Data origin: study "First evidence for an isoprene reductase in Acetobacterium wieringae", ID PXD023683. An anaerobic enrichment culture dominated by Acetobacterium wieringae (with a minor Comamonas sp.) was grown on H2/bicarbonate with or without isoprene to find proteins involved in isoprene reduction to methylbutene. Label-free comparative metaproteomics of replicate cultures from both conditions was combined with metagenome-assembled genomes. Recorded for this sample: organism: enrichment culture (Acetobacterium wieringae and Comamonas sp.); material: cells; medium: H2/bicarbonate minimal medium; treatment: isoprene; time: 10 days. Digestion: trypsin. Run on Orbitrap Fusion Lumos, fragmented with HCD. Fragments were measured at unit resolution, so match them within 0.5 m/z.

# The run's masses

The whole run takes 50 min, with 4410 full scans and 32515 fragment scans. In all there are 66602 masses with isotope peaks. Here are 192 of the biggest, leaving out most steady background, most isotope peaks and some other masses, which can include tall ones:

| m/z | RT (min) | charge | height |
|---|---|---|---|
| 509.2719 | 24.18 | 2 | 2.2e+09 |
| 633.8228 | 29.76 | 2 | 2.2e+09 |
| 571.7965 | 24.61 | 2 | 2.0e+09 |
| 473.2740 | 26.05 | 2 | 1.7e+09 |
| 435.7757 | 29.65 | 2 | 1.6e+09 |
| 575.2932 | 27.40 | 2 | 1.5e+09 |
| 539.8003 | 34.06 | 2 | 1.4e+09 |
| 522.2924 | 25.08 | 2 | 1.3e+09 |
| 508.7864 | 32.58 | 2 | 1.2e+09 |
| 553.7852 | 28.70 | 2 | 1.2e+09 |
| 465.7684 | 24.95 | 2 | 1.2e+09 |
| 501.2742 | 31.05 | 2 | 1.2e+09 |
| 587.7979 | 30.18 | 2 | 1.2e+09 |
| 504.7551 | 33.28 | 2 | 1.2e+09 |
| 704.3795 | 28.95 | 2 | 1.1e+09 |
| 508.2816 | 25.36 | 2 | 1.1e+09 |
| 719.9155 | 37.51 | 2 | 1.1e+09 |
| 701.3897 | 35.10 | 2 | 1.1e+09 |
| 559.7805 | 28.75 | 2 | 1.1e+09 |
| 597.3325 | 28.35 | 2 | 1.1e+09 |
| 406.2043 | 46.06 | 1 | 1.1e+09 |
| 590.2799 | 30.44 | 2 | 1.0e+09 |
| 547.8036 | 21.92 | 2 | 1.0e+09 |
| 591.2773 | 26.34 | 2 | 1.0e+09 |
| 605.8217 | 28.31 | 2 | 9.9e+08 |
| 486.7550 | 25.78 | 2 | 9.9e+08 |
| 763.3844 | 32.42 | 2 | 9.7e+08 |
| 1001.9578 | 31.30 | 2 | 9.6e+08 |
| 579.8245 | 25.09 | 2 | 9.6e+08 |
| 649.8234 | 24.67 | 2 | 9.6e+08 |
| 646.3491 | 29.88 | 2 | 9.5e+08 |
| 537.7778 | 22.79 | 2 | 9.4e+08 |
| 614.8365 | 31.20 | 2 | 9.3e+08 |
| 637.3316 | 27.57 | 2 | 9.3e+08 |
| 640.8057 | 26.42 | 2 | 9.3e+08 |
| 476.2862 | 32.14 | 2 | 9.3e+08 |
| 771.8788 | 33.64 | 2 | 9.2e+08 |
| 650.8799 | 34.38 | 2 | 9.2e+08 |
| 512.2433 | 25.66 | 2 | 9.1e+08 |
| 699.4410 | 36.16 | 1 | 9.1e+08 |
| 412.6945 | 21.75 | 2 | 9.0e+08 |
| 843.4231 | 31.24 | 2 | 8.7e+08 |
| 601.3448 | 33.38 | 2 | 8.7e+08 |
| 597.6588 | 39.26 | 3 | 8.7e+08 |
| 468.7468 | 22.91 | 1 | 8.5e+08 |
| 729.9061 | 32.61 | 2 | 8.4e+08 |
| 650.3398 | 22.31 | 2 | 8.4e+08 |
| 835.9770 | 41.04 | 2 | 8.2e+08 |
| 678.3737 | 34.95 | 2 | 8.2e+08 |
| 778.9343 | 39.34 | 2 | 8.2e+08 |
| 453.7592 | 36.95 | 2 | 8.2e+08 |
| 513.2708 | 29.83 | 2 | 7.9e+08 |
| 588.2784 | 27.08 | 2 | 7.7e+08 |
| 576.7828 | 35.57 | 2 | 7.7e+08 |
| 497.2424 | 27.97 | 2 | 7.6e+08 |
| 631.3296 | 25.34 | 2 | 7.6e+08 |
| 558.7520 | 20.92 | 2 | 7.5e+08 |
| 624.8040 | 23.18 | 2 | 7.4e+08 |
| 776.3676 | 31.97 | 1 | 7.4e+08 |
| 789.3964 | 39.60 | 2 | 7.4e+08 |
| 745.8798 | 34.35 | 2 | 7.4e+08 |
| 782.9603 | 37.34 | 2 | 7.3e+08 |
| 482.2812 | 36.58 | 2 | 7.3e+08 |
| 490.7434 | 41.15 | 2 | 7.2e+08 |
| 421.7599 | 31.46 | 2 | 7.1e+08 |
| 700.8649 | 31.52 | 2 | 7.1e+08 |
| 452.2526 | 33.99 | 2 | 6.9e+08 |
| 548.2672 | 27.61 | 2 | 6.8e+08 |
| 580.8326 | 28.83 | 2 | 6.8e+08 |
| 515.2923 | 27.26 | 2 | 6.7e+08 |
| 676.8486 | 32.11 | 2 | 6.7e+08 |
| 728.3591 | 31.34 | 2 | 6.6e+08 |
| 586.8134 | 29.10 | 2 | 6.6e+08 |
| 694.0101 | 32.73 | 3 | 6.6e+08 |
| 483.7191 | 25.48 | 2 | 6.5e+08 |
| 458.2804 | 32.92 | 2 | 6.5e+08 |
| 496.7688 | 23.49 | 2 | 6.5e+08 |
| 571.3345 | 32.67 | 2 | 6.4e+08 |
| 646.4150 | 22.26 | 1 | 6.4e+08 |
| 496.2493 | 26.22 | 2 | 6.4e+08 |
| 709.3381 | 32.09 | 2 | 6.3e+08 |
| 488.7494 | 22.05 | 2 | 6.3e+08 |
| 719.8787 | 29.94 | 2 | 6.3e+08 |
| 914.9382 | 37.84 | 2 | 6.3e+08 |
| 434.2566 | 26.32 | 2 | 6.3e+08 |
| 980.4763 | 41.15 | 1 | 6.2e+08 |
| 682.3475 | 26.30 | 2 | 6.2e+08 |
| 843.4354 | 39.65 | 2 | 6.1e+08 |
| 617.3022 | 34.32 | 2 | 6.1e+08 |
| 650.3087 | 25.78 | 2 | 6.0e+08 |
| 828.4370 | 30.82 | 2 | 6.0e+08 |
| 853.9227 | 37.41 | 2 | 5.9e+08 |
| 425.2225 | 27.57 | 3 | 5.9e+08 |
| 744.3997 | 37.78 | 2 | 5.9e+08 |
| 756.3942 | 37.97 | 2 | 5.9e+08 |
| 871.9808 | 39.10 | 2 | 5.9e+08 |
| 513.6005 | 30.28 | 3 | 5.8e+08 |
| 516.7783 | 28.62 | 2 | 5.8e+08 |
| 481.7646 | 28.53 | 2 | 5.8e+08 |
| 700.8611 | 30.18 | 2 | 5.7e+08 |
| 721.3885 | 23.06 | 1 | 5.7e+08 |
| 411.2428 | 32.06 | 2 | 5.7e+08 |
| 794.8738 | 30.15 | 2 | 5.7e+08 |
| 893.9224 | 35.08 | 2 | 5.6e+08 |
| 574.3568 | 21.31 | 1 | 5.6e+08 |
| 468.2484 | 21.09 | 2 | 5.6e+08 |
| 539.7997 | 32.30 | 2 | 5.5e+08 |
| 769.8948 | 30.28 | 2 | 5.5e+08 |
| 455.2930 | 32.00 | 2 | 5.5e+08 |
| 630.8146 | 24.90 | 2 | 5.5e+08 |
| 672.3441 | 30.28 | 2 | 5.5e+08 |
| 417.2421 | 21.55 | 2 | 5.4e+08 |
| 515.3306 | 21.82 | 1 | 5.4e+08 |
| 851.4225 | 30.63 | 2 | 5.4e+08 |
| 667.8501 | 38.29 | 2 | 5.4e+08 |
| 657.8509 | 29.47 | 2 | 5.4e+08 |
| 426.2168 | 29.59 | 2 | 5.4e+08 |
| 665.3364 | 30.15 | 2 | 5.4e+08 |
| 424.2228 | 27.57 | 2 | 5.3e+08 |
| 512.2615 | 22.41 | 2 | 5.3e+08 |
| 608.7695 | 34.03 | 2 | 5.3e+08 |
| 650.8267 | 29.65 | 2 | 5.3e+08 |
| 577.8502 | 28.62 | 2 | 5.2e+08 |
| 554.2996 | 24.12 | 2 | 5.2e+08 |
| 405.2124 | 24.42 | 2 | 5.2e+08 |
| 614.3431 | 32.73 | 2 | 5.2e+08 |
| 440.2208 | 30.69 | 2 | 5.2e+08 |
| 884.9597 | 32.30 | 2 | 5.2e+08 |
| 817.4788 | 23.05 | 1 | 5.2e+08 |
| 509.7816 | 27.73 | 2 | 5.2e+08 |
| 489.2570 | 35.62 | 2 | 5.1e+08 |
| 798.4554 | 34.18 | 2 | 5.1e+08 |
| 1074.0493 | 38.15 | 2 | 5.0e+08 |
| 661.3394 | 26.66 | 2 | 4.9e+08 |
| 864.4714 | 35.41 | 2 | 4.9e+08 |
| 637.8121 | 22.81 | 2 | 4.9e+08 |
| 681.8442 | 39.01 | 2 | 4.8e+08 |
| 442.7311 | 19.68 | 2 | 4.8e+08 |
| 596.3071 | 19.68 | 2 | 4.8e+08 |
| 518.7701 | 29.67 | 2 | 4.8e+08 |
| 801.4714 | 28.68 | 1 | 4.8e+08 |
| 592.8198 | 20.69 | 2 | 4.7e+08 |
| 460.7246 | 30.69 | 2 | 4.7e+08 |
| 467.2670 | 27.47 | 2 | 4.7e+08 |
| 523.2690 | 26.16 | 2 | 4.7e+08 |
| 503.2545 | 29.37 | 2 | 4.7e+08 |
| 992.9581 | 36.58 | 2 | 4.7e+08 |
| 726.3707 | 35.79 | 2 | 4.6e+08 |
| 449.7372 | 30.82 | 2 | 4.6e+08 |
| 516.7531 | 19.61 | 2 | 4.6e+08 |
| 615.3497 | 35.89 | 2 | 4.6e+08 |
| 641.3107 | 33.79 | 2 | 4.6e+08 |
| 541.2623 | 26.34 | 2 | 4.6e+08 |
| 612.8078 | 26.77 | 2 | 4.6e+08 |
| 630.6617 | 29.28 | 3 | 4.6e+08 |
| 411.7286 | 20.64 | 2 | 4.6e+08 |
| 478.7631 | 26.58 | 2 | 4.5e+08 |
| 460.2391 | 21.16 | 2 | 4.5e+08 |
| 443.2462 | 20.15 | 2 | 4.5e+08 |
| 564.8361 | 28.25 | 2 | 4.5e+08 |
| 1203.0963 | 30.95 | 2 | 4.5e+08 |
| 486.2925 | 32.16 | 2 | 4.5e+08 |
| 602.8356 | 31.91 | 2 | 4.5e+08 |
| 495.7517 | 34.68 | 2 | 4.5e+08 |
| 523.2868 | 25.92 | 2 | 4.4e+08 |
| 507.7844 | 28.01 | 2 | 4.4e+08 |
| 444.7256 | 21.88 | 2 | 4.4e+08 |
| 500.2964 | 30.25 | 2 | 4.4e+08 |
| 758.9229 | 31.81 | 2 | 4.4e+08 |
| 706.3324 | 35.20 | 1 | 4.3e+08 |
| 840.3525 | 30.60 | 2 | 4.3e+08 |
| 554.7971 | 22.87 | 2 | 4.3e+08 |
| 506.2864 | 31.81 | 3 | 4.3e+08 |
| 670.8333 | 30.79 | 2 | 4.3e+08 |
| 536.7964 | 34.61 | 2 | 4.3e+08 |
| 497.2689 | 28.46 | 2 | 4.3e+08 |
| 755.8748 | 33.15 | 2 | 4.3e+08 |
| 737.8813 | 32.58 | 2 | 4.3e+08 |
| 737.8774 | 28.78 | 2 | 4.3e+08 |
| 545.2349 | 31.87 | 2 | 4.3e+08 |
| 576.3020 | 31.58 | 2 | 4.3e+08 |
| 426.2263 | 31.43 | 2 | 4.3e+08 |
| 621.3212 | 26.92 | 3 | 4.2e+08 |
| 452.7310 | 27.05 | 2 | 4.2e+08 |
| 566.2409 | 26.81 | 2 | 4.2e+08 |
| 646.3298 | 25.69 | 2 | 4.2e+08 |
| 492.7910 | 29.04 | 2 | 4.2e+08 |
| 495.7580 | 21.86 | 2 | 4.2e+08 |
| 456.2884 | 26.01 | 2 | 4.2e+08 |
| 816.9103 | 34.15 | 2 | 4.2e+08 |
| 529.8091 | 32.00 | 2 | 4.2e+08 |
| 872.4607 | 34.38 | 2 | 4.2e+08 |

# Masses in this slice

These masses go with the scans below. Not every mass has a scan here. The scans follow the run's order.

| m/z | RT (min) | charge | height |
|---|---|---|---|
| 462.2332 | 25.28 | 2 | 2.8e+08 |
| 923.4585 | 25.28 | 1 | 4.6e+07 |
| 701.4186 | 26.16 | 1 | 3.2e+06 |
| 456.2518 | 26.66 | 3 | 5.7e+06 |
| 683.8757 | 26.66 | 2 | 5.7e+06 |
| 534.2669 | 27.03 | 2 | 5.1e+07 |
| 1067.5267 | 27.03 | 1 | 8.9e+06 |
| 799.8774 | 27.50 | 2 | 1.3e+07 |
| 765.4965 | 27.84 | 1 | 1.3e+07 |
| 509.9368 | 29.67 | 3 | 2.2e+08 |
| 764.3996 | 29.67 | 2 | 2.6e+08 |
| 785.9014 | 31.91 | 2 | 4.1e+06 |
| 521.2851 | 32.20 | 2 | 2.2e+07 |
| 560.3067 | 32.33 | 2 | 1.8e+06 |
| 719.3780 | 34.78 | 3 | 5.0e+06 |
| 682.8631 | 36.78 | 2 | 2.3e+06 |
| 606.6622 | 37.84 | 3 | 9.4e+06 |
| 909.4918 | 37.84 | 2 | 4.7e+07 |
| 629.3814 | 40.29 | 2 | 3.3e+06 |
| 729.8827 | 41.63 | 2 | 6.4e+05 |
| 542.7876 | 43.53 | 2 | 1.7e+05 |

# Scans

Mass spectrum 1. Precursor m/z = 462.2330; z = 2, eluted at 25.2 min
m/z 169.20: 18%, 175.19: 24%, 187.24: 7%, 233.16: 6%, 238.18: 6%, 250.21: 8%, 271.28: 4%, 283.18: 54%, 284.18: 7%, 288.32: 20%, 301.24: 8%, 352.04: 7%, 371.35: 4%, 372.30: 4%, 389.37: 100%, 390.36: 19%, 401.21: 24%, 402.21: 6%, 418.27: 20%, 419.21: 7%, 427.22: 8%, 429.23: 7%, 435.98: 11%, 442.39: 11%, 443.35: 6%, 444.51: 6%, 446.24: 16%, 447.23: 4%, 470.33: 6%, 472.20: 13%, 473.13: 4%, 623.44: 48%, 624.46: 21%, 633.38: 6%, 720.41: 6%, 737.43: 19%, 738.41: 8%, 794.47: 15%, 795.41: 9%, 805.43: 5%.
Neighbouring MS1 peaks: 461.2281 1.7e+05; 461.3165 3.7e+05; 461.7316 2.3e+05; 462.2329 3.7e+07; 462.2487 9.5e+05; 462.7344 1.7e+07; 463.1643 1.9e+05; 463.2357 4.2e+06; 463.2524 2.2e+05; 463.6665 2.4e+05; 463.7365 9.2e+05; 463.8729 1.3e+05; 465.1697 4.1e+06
Fragment ions: 175.19 y1, 288.32 y2, 389.37 y3, 623.44 y5, 737.43 y6, 794.47 y7, 187.24 b2, 301.24 b3, 271.28 y2-NH3, 371.35 y3-H2O, 442.39 y4-H2O, 720.41 y6-NH3, 169.20 b2-H2O, 283.18 b3-H2O, 446.24 b4-H2O, 390.36 y3 isotope, 624.46 y5 isotope, 738.41 y6 isotope, 795.41 y7 isotope
Ranked matches:
* EGNYATLR (very high, 99%)

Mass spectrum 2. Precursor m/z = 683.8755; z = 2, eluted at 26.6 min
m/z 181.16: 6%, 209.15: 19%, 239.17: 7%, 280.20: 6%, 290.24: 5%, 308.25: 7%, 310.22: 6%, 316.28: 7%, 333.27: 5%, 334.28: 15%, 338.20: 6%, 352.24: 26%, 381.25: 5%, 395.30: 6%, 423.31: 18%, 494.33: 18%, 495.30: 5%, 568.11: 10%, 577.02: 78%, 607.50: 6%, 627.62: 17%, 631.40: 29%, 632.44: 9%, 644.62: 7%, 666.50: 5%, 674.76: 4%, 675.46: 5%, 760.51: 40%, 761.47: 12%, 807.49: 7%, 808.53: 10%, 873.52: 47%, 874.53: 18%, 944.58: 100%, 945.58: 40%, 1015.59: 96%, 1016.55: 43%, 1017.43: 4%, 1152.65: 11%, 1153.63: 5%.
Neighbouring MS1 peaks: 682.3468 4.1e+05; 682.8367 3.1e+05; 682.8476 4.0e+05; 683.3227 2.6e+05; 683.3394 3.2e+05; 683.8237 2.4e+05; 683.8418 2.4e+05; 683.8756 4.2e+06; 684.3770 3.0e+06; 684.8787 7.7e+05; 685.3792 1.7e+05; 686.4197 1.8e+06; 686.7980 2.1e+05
Fragment ions: 333.27 y3, 631.40 y6, 760.51 y7, 873.52 y8, 944.58 y9, 1015.59 y10, 1152.65 y11, 577.02 y11++, 627.62 y12++, 352.24 b3, 423.31 b4, 494.33 b5, 607.50 b6, 568.11 y11-H2O++, 334.28 b3-H2O, 395.30 a4, 495.30 b5 isotope, 632.44 y6 isotope, 761.47 y7 isotope, 874.53 y8 isotope, 945.58 y9 isotope, 1016.55 y10 isotope, 1153.63 y11 isotope
Ranked matches:
* LTHAAIEGQLGTR (very high, 99%)

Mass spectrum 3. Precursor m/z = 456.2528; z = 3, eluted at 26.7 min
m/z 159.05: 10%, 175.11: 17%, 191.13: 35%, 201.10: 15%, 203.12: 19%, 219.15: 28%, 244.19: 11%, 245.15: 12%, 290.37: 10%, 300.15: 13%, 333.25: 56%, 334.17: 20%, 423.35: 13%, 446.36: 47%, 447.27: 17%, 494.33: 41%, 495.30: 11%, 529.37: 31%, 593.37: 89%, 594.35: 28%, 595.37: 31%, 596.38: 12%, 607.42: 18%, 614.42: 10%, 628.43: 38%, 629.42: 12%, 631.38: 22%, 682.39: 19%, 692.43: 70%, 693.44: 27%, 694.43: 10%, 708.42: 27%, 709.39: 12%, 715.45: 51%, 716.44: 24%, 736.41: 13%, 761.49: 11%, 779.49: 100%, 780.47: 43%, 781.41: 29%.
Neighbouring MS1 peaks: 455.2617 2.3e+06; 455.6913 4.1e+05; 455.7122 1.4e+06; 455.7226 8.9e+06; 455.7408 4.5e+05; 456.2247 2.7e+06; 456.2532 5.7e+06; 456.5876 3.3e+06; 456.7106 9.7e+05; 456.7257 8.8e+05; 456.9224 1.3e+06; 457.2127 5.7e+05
Same neutral mass as scan 2, in a different charge state and at about the same time. Shared peaks include that scan's b4, b5, b6, y3 and y6.
Fragment ions: 175.11 y1, 333.25 y3, 446.36 y4, 631.38 y6, 423.35 b4, 494.33 b5, 607.42 b6, 736.41 b7, 614.42 y6-NH3, 447.27 y4 isotope, 495.30 b5 isotope
Ranked matches:
* LTHAAIEGQLGTR (very high, 99%)

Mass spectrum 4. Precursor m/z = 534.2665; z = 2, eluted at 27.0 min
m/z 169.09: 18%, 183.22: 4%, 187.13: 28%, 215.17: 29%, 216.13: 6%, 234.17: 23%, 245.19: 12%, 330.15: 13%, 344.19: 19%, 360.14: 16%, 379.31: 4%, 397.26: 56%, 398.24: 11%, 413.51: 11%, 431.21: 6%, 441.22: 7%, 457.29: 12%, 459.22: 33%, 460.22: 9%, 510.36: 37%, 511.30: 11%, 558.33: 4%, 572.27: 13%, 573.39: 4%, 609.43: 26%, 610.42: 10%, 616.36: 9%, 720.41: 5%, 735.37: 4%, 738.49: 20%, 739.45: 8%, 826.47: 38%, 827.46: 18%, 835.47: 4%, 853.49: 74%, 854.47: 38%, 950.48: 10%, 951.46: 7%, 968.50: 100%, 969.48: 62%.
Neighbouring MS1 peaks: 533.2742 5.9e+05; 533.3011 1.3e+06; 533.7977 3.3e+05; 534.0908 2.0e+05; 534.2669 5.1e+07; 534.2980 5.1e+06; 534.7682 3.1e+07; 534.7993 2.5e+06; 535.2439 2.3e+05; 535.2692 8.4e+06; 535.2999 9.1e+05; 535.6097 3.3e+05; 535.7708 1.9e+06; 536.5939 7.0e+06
Fragment ions: 234.17 y2, 397.26 y3, 510.36 y4, 609.43 y5, 738.49 y6, 853.49 y7, 968.50 y8, 215.17 b2, 330.15 b3, 459.22 b4, 558.33 b5, 379.31 y3-H2O, 720.41 y6-H2O, 835.47 y7-H2O, 950.48 y8-H2O, 441.22 b4-H2O, 187.13 a2, 431.21 a4, 398.24 y3 isotope, 460.22 b4 isotope, 511.30 y4 isotope, 610.42 y5 isotope, 739.45 y6 isotope, 854.47 y7 isotope, 969.48 y8 isotope
Ranked matches:
* VDDEVIYSK (very high, 99%)

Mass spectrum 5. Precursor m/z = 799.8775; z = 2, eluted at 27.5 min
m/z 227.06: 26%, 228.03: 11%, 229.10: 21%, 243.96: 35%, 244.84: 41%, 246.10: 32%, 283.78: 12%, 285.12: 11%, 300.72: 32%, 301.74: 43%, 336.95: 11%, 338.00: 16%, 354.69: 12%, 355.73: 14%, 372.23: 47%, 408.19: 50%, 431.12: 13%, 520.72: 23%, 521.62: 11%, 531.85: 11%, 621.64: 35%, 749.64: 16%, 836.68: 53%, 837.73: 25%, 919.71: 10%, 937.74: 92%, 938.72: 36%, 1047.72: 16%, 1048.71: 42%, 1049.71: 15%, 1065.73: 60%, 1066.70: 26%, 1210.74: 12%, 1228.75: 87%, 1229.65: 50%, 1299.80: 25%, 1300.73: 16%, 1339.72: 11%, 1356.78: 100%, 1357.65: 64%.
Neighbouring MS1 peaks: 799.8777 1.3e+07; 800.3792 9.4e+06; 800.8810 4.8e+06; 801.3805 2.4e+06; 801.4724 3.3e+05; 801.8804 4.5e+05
Fragment ions: 520.72 y4, 621.64 y5, 749.64 y6, 836.68 y7, 937.74 y8, 1065.73 y9, 1228.75 y10, 1299.80 y11, 1356.78 y12, 919.71 y8-H2O, 1047.72 y9-H2O, 1210.74 y10-H2O, 1339.72 y12-NH3, 837.73 y7 isotope, 938.72 y8 isotope, 1066.70 y9 isotope, 1229.65 y10 isotope, 1300.73 y11 isotope, 1357.65 y12 isotope
Ranked matches:
* NQGAYQTSQTLMEK (very high, 99%)

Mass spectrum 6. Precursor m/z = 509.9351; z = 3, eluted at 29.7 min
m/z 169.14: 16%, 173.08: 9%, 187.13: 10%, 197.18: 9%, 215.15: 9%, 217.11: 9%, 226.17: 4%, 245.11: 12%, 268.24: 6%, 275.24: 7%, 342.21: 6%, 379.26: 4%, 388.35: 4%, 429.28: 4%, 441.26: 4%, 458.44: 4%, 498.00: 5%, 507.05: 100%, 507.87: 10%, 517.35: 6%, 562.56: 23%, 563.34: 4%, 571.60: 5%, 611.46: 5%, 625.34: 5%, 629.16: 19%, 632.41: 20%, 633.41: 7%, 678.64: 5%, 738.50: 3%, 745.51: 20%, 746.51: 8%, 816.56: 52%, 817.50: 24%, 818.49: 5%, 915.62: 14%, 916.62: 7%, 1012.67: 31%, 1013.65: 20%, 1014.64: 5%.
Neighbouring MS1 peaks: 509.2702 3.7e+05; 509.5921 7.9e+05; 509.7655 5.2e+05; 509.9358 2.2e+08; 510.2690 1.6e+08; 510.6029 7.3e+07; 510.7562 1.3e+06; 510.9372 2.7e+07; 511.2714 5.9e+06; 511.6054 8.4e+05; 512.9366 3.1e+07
Fragment ions: 275.24 y2, 388.35 y3, 517.35 y4, 632.41 y5, 745.51 y6, 816.56 y7, 915.62 y8, 458.44 y8++, 1012.67 y9, 507.05 y9++, 571.60 y10++, 629.16 y11++, 678.64 y12++, 173.08 b2, 633.41 y5 isotope, 746.51 y6 isotope, 817.50 y7 isotope, 916.62 y8 isotope, 1013.65 y9 isotope
Ranked matches:
* GDVDEPVAIDEIKK (very high, 99%)

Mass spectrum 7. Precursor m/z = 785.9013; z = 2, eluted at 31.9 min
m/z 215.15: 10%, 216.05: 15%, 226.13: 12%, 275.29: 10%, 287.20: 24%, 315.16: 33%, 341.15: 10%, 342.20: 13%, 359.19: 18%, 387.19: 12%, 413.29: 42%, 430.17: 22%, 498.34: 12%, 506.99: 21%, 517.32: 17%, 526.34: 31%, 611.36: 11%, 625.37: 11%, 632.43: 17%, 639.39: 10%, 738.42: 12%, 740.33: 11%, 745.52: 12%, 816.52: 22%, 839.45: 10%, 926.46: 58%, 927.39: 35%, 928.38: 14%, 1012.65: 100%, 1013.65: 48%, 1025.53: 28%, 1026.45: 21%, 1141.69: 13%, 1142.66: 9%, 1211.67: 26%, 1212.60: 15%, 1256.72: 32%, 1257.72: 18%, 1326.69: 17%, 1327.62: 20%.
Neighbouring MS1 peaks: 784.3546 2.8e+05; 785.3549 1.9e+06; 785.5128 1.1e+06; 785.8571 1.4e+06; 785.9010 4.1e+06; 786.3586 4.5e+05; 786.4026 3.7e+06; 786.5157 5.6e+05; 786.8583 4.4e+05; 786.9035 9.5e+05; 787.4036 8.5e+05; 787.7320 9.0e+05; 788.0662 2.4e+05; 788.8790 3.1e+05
Relative to scan 6, this peptide measures about 43.00 Da heavier. Recurring here: scan 6's y2, y4, y5, y6, y7, y9 and y9++. Shifted by that mass: scan 6's b2 to 216.05.
Fragment ions: 275.29 y2, 517.32 y4, 632.43 y5, 745.52 y6, 816.52 y7, 1012.65 y9, 506.99 y9++, 1141.69 y10, 1256.72 y11, 216.05 b2, 315.16 b3, 430.17 b4, 287.20 a3, 1013.65 y9 isotope, 1142.66 y10 isotope, 1257.72 y11 isotope
Ranked matches:
* (carb)-GDVDEPVAIDEIKK (high, 85%)
* something else (very low, 15%)

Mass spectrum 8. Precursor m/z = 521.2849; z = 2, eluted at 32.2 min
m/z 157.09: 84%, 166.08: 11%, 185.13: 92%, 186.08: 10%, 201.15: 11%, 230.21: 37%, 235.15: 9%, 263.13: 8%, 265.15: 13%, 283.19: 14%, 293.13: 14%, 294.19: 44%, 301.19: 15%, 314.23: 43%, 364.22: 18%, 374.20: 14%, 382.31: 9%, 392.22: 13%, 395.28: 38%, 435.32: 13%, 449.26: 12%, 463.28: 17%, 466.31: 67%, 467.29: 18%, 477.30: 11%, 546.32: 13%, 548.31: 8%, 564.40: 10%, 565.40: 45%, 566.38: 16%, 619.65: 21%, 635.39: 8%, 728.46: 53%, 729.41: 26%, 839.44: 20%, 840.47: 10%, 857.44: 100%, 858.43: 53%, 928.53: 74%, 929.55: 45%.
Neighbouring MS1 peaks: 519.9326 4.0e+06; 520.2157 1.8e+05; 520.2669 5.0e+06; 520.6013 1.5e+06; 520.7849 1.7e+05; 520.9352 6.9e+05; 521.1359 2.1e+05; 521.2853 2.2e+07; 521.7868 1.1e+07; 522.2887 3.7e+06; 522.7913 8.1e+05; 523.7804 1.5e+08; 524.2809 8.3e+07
Fragment ions: 166.08 y1, 294.19 y2, 395.28 y3, 466.31 y4, 565.40 y5, 283.19 y5++, 728.46 y6, 857.44 y7, 928.53 y8, 185.13 b2, 314.23 b3, 477.30 b4, 839.44 y7-H2O, 157.09 a2, 449.26 y4-NH3 or a4, 467.29 y4 isotope, 566.38 y5 isotope, 729.41 y6 isotope, 858.43 y7 isotope, 929.55 y8 isotope
Ranked matches:
* LAEYVATKF (very high, 99%)

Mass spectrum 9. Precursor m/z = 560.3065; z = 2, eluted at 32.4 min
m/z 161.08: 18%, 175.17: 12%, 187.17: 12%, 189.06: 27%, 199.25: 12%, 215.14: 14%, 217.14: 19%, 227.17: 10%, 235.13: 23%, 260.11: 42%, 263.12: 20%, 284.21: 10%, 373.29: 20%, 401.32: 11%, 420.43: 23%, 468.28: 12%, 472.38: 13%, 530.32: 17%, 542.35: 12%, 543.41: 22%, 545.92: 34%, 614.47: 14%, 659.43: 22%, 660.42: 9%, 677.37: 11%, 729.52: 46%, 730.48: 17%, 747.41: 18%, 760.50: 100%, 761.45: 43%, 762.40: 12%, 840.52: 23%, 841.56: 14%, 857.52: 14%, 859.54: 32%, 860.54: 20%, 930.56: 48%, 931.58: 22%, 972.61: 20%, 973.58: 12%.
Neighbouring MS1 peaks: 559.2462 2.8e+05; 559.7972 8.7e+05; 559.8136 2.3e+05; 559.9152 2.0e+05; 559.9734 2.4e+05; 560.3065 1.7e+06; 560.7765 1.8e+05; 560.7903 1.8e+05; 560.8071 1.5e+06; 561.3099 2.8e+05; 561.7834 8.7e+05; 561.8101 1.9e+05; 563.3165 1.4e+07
Fragment ions: 260.11 y2, 373.29 y3, 472.38 y4, 543.41 y5, 614.47 y6, 729.52 y7, 857.52 y8, 972.61 y9, 263.12 b2, 747.41 b7, 840.52 y8-NH3, 235.13 a2, 730.48 y7 isotope, 841.56 y8-NH3 isotope
Ranked matches:
* FDQN(deam)AAVLIK (high, 95%)

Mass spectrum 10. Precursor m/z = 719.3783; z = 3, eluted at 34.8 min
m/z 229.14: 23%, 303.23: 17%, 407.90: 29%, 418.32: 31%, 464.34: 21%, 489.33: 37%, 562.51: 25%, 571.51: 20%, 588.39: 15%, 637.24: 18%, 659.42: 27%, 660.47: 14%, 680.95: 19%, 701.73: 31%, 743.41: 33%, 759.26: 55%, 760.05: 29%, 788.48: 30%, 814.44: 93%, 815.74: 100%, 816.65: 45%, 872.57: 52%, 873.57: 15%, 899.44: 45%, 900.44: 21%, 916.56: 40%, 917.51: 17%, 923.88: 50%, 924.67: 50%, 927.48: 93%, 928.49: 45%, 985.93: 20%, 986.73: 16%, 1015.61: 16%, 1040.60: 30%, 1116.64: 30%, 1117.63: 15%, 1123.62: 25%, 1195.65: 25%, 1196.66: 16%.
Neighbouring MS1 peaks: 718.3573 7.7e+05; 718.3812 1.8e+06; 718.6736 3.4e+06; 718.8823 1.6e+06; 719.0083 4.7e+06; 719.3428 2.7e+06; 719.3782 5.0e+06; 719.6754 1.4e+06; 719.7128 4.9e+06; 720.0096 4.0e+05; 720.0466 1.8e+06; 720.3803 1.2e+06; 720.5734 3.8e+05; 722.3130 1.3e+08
Fragment ions: 303.23 y2, 815.74 y7, 872.57 y8, 985.93 y18++, 407.90 b8++, 464.34 b9++, 814.44 b8 or y14++, 927.48 b9 or b18++, 816.65 y7 isotope, 873.57 y8 isotope
Ranked matches:
* ADSALAERISRNGQALAEQR (low, 50%)
* VDASGIESGTKALDALAQQGPK (very low, 5%)
* something else (low, 45%)

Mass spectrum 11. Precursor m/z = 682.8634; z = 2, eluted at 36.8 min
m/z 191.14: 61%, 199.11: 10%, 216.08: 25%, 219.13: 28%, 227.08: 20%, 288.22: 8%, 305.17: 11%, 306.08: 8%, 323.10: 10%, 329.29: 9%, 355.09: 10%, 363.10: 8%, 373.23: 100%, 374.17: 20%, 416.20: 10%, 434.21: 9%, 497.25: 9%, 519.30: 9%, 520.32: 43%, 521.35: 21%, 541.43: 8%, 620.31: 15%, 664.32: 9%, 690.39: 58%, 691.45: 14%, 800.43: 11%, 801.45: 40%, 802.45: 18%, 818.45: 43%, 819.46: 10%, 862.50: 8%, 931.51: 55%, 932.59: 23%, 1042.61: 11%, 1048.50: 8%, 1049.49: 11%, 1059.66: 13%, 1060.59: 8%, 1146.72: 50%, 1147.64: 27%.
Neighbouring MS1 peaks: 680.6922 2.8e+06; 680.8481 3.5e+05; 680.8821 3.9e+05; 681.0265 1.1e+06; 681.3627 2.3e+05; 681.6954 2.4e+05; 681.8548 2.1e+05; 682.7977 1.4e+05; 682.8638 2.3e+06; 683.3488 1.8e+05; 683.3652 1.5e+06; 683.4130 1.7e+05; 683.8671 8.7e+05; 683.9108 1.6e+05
Fragment ions: 373.23 y3, 520.32 y4, 690.39 y6, 818.45 y7, 931.51 y8, 1059.66 y9, 1146.72 y10, 219.13 b2, 434.21 b4, 800.43 y7-H2O, 801.45 y7-NH3, 1042.61 y9-NH3, 288.22 b3-H2O, 416.20 b4-H2O, 191.14 a2, 519.30 a5, 374.17 y3 isotope, 691.45 y6 isotope, 802.45 y7-NH3 isotope, 819.46 y7 isotope, 932.59 y8 isotope, 1060.59 y9 isotope, 1147.64 y10 isotope
Ranked matches:
* AFSQIQGLFPEK (very high, 99%)

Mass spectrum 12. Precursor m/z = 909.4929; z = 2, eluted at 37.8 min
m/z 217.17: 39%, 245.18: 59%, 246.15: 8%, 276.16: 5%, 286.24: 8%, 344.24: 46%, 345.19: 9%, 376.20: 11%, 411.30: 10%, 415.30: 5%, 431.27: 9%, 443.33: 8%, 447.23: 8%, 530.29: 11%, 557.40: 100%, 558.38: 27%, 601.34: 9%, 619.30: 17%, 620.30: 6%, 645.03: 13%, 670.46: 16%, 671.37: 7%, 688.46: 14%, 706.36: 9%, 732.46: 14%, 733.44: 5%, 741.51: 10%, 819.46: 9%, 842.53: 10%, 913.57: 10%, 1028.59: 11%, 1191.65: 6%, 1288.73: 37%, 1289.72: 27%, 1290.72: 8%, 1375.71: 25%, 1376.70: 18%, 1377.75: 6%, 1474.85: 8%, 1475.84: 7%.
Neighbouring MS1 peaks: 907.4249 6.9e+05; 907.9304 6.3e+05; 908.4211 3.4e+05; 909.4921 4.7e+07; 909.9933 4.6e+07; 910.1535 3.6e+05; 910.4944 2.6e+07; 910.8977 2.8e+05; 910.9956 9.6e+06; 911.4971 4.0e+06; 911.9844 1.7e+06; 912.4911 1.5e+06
Fragment ions: 276.16 y2, 557.40 y5, 670.46 y6, 741.51 y7, 842.53 y8, 913.57 y9, 1028.59 y10, 1191.65 y11, 1288.73 y12, 645.03 y12++, 1375.71 y13, 688.46 y13++, 1474.85 y14, 245.18 b2, 344.24 b3, 530.29 b5, 217.17 a2, 415.30 a4, 558.38 y5 isotope, 671.37 y6 isotope, 1289.72 y12 isotope, 1376.70 y13 isotope, 1475.84 y14 isotope
Ranked matches:
* MIVVSPYDATAIPAIEK (very high, 99%)

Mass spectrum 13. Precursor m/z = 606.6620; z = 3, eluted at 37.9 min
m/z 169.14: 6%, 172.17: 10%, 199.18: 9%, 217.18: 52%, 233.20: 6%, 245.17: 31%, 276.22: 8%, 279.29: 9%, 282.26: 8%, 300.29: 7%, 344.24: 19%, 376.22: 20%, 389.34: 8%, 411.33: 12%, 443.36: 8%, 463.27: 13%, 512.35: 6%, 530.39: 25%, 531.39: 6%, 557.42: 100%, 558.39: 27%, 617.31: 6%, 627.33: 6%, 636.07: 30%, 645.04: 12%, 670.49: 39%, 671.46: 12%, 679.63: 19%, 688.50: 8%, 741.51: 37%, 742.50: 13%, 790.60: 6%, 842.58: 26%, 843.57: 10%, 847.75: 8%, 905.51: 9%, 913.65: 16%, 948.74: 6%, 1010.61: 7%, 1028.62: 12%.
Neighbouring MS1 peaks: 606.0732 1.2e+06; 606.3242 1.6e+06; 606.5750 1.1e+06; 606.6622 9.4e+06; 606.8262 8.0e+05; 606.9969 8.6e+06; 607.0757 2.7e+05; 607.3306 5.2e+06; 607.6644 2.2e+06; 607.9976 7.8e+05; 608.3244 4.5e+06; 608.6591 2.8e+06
The same neutral mass as scan 12, at another charge and at about the same time. Recurring here: scan 12's y5, y6, y7, y8, y9, y10, y12++ and y13++.
Fragment ions: 276.22 y2, 389.34 y3, 557.42 y5, 279.29 y5++, 670.49 y6, 741.51 y7, 842.58 y8, 913.65 y9, 1028.62 y10, 645.04 y12++, 688.50 y13++, 245.17 b2, 344.24 b3, 443.36 b4, 530.39 b5, 627.33 b6, 790.60 b7, 905.51 b8, 1010.61 y10-H2O, 636.07 y12-H2O++, 512.35 b5-H2O, 217.18 a2, 679.63 y13-H2O++ or b13++, 531.39 b5 isotope, 558.39 y5 isotope, 671.46 y6 isotope, 742.50 y7 isotope, 843.57 y8 isotope
Ranked matches:
* MIVVSPYDATAIPAIEK (very high, 99%)

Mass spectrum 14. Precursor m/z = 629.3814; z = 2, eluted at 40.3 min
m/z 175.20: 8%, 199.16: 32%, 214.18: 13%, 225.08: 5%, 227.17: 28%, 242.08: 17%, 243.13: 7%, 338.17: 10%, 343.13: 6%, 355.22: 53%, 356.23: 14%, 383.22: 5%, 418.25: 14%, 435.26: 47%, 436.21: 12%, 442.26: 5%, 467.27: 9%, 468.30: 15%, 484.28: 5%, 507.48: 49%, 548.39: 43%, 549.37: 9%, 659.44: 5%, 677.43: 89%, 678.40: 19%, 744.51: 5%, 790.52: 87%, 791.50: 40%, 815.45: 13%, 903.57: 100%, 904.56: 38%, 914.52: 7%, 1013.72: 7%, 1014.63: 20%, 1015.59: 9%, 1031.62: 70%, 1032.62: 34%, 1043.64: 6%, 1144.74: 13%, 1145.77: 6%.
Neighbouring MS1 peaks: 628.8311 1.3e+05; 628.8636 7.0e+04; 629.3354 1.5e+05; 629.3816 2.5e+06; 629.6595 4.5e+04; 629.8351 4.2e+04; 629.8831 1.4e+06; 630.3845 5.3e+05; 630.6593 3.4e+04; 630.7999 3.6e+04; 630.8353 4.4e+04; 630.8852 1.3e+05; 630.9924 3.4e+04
Fragment ions: 175.20 y1, 338.17 y2, 435.26 y3, 548.39 y4, 677.43 y5, 790.52 y6, 903.57 y7, 1031.62 y8, 1144.74 y9, 227.17 b2, 355.22 b3, 468.30 b4, 418.25 y3-NH3, 659.44 y5-H2O, 1013.72 y8-H2O, 1014.63 y8-NH3, 507.48 y8-H2O++, 199.16 a2, 356.23 b3 isotope, 436.21 y3 isotope, 549.37 y4 isotope, 678.40 y5 isotope, 791.50 y6 isotope, 904.56 y7 isotope, 1015.59 y8-NH3 isotope, 1032.62 y8 isotope, 1145.77 y9 isotope
Ranked matches:
* ILQLLEIPYR (very high, 99%)

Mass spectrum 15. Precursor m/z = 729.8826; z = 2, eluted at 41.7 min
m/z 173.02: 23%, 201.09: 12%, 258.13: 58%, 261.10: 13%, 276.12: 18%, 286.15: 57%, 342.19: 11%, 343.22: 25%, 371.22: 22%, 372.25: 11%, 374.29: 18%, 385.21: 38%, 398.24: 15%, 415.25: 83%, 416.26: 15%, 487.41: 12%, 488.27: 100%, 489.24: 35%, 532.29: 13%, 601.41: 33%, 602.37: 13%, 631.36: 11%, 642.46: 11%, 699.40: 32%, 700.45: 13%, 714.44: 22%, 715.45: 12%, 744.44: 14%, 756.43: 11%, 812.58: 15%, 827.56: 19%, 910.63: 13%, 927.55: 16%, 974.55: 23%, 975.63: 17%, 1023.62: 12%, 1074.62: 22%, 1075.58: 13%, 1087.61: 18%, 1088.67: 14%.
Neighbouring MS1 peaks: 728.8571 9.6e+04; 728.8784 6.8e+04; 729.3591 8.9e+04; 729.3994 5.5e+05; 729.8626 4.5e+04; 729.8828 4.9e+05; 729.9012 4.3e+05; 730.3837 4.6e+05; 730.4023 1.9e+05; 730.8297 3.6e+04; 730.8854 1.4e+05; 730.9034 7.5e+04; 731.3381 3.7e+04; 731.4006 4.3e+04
Fragment ions: 415.25 y4, 642.46 y7, 699.40 y8, 812.58 y9, 927.55 y10, 1074.62 y11, 173.02 b1, 286.15 b2, 385.21 b3, 532.29 b4, 398.24 y4-NH3, 258.13 a2, 416.26 y4 isotope, 700.45 y8 isotope, 1075.58 y11 isotope
Ranked matches:
* (carb)-EIVFDIGGGIPNGK (high, 90%)

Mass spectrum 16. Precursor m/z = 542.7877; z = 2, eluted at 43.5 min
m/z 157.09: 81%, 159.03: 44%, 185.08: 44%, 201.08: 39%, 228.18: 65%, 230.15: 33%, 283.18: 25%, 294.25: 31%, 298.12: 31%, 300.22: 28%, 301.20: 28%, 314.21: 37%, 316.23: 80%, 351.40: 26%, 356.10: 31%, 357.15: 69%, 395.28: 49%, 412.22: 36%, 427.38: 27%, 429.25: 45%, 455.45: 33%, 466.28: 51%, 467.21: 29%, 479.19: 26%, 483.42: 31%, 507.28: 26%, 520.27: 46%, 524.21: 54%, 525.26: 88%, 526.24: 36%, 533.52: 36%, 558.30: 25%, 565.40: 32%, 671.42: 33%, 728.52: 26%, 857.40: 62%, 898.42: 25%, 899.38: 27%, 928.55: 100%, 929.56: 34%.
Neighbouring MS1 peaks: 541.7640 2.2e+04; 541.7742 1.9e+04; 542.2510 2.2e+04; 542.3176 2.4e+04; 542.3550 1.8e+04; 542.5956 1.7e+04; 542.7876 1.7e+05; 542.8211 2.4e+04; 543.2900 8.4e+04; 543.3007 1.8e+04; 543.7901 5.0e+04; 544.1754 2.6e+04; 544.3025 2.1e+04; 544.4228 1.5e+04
Against scan 8, the neutral mass is about 43.01 Da heavier. Recurring here: scan 8's y2, y3, y4, y5, y5++, y6, y7 and y8. Shifted by that mass: scan 8's b2 to 228.18, b3 to 357.15, b4 to 520.27.
Fragment ions: 294.25 y2, 395.28 y3, 466.28 y4, 565.40 y5, 283.18 y5++, 728.52 y6, 857.40 y7, 429.25 y7++, 928.55 y8, 157.09 b1, 228.18 b2, 357.15 b3, 520.27 b4, 533.52 precursor-H2O++, 929.56 y8 isotope
Ranked matches:
* (carb)-LAEYVATKF (high, 85%)
* something else (very low, 15%)

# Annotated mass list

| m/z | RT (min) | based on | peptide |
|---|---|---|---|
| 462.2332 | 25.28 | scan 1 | EGNYATLR |
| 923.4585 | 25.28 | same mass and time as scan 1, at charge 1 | EGNYATLR |
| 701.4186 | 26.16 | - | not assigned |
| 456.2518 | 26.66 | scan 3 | LTHAAIEGQLGTR |
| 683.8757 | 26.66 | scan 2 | LTHAAIEGQLGTR |
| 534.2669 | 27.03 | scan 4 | VDDEVIYSK |
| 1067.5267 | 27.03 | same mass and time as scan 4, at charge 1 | VDDEVIYSK |
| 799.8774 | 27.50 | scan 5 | NQGAYQTSQTLMEK |
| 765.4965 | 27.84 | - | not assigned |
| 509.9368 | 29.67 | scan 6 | GDVDEPVAIDEIKK |
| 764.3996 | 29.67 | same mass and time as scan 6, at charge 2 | GDVDEPVAIDEIKK |
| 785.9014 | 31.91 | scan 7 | (carb)-GDVDEPVAIDEIKK |
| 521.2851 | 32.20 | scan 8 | LAEYVATKF |
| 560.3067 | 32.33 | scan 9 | FDQN(deam)AAVLIK |
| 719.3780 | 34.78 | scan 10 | ADSALAERISRNGQALAEQR (uncertain) |
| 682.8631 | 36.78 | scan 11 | AFSQIQGLFPEK |
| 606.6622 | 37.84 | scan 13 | MIVVSPYDATAIPAIEK |
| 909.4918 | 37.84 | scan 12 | MIVVSPYDATAIPAIEK |
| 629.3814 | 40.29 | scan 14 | ILQLLEIPYR |
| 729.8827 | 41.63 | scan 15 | (carb)-EIVFDIGGGIPNGK |
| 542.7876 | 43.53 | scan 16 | (carb)-LAEYVATKF |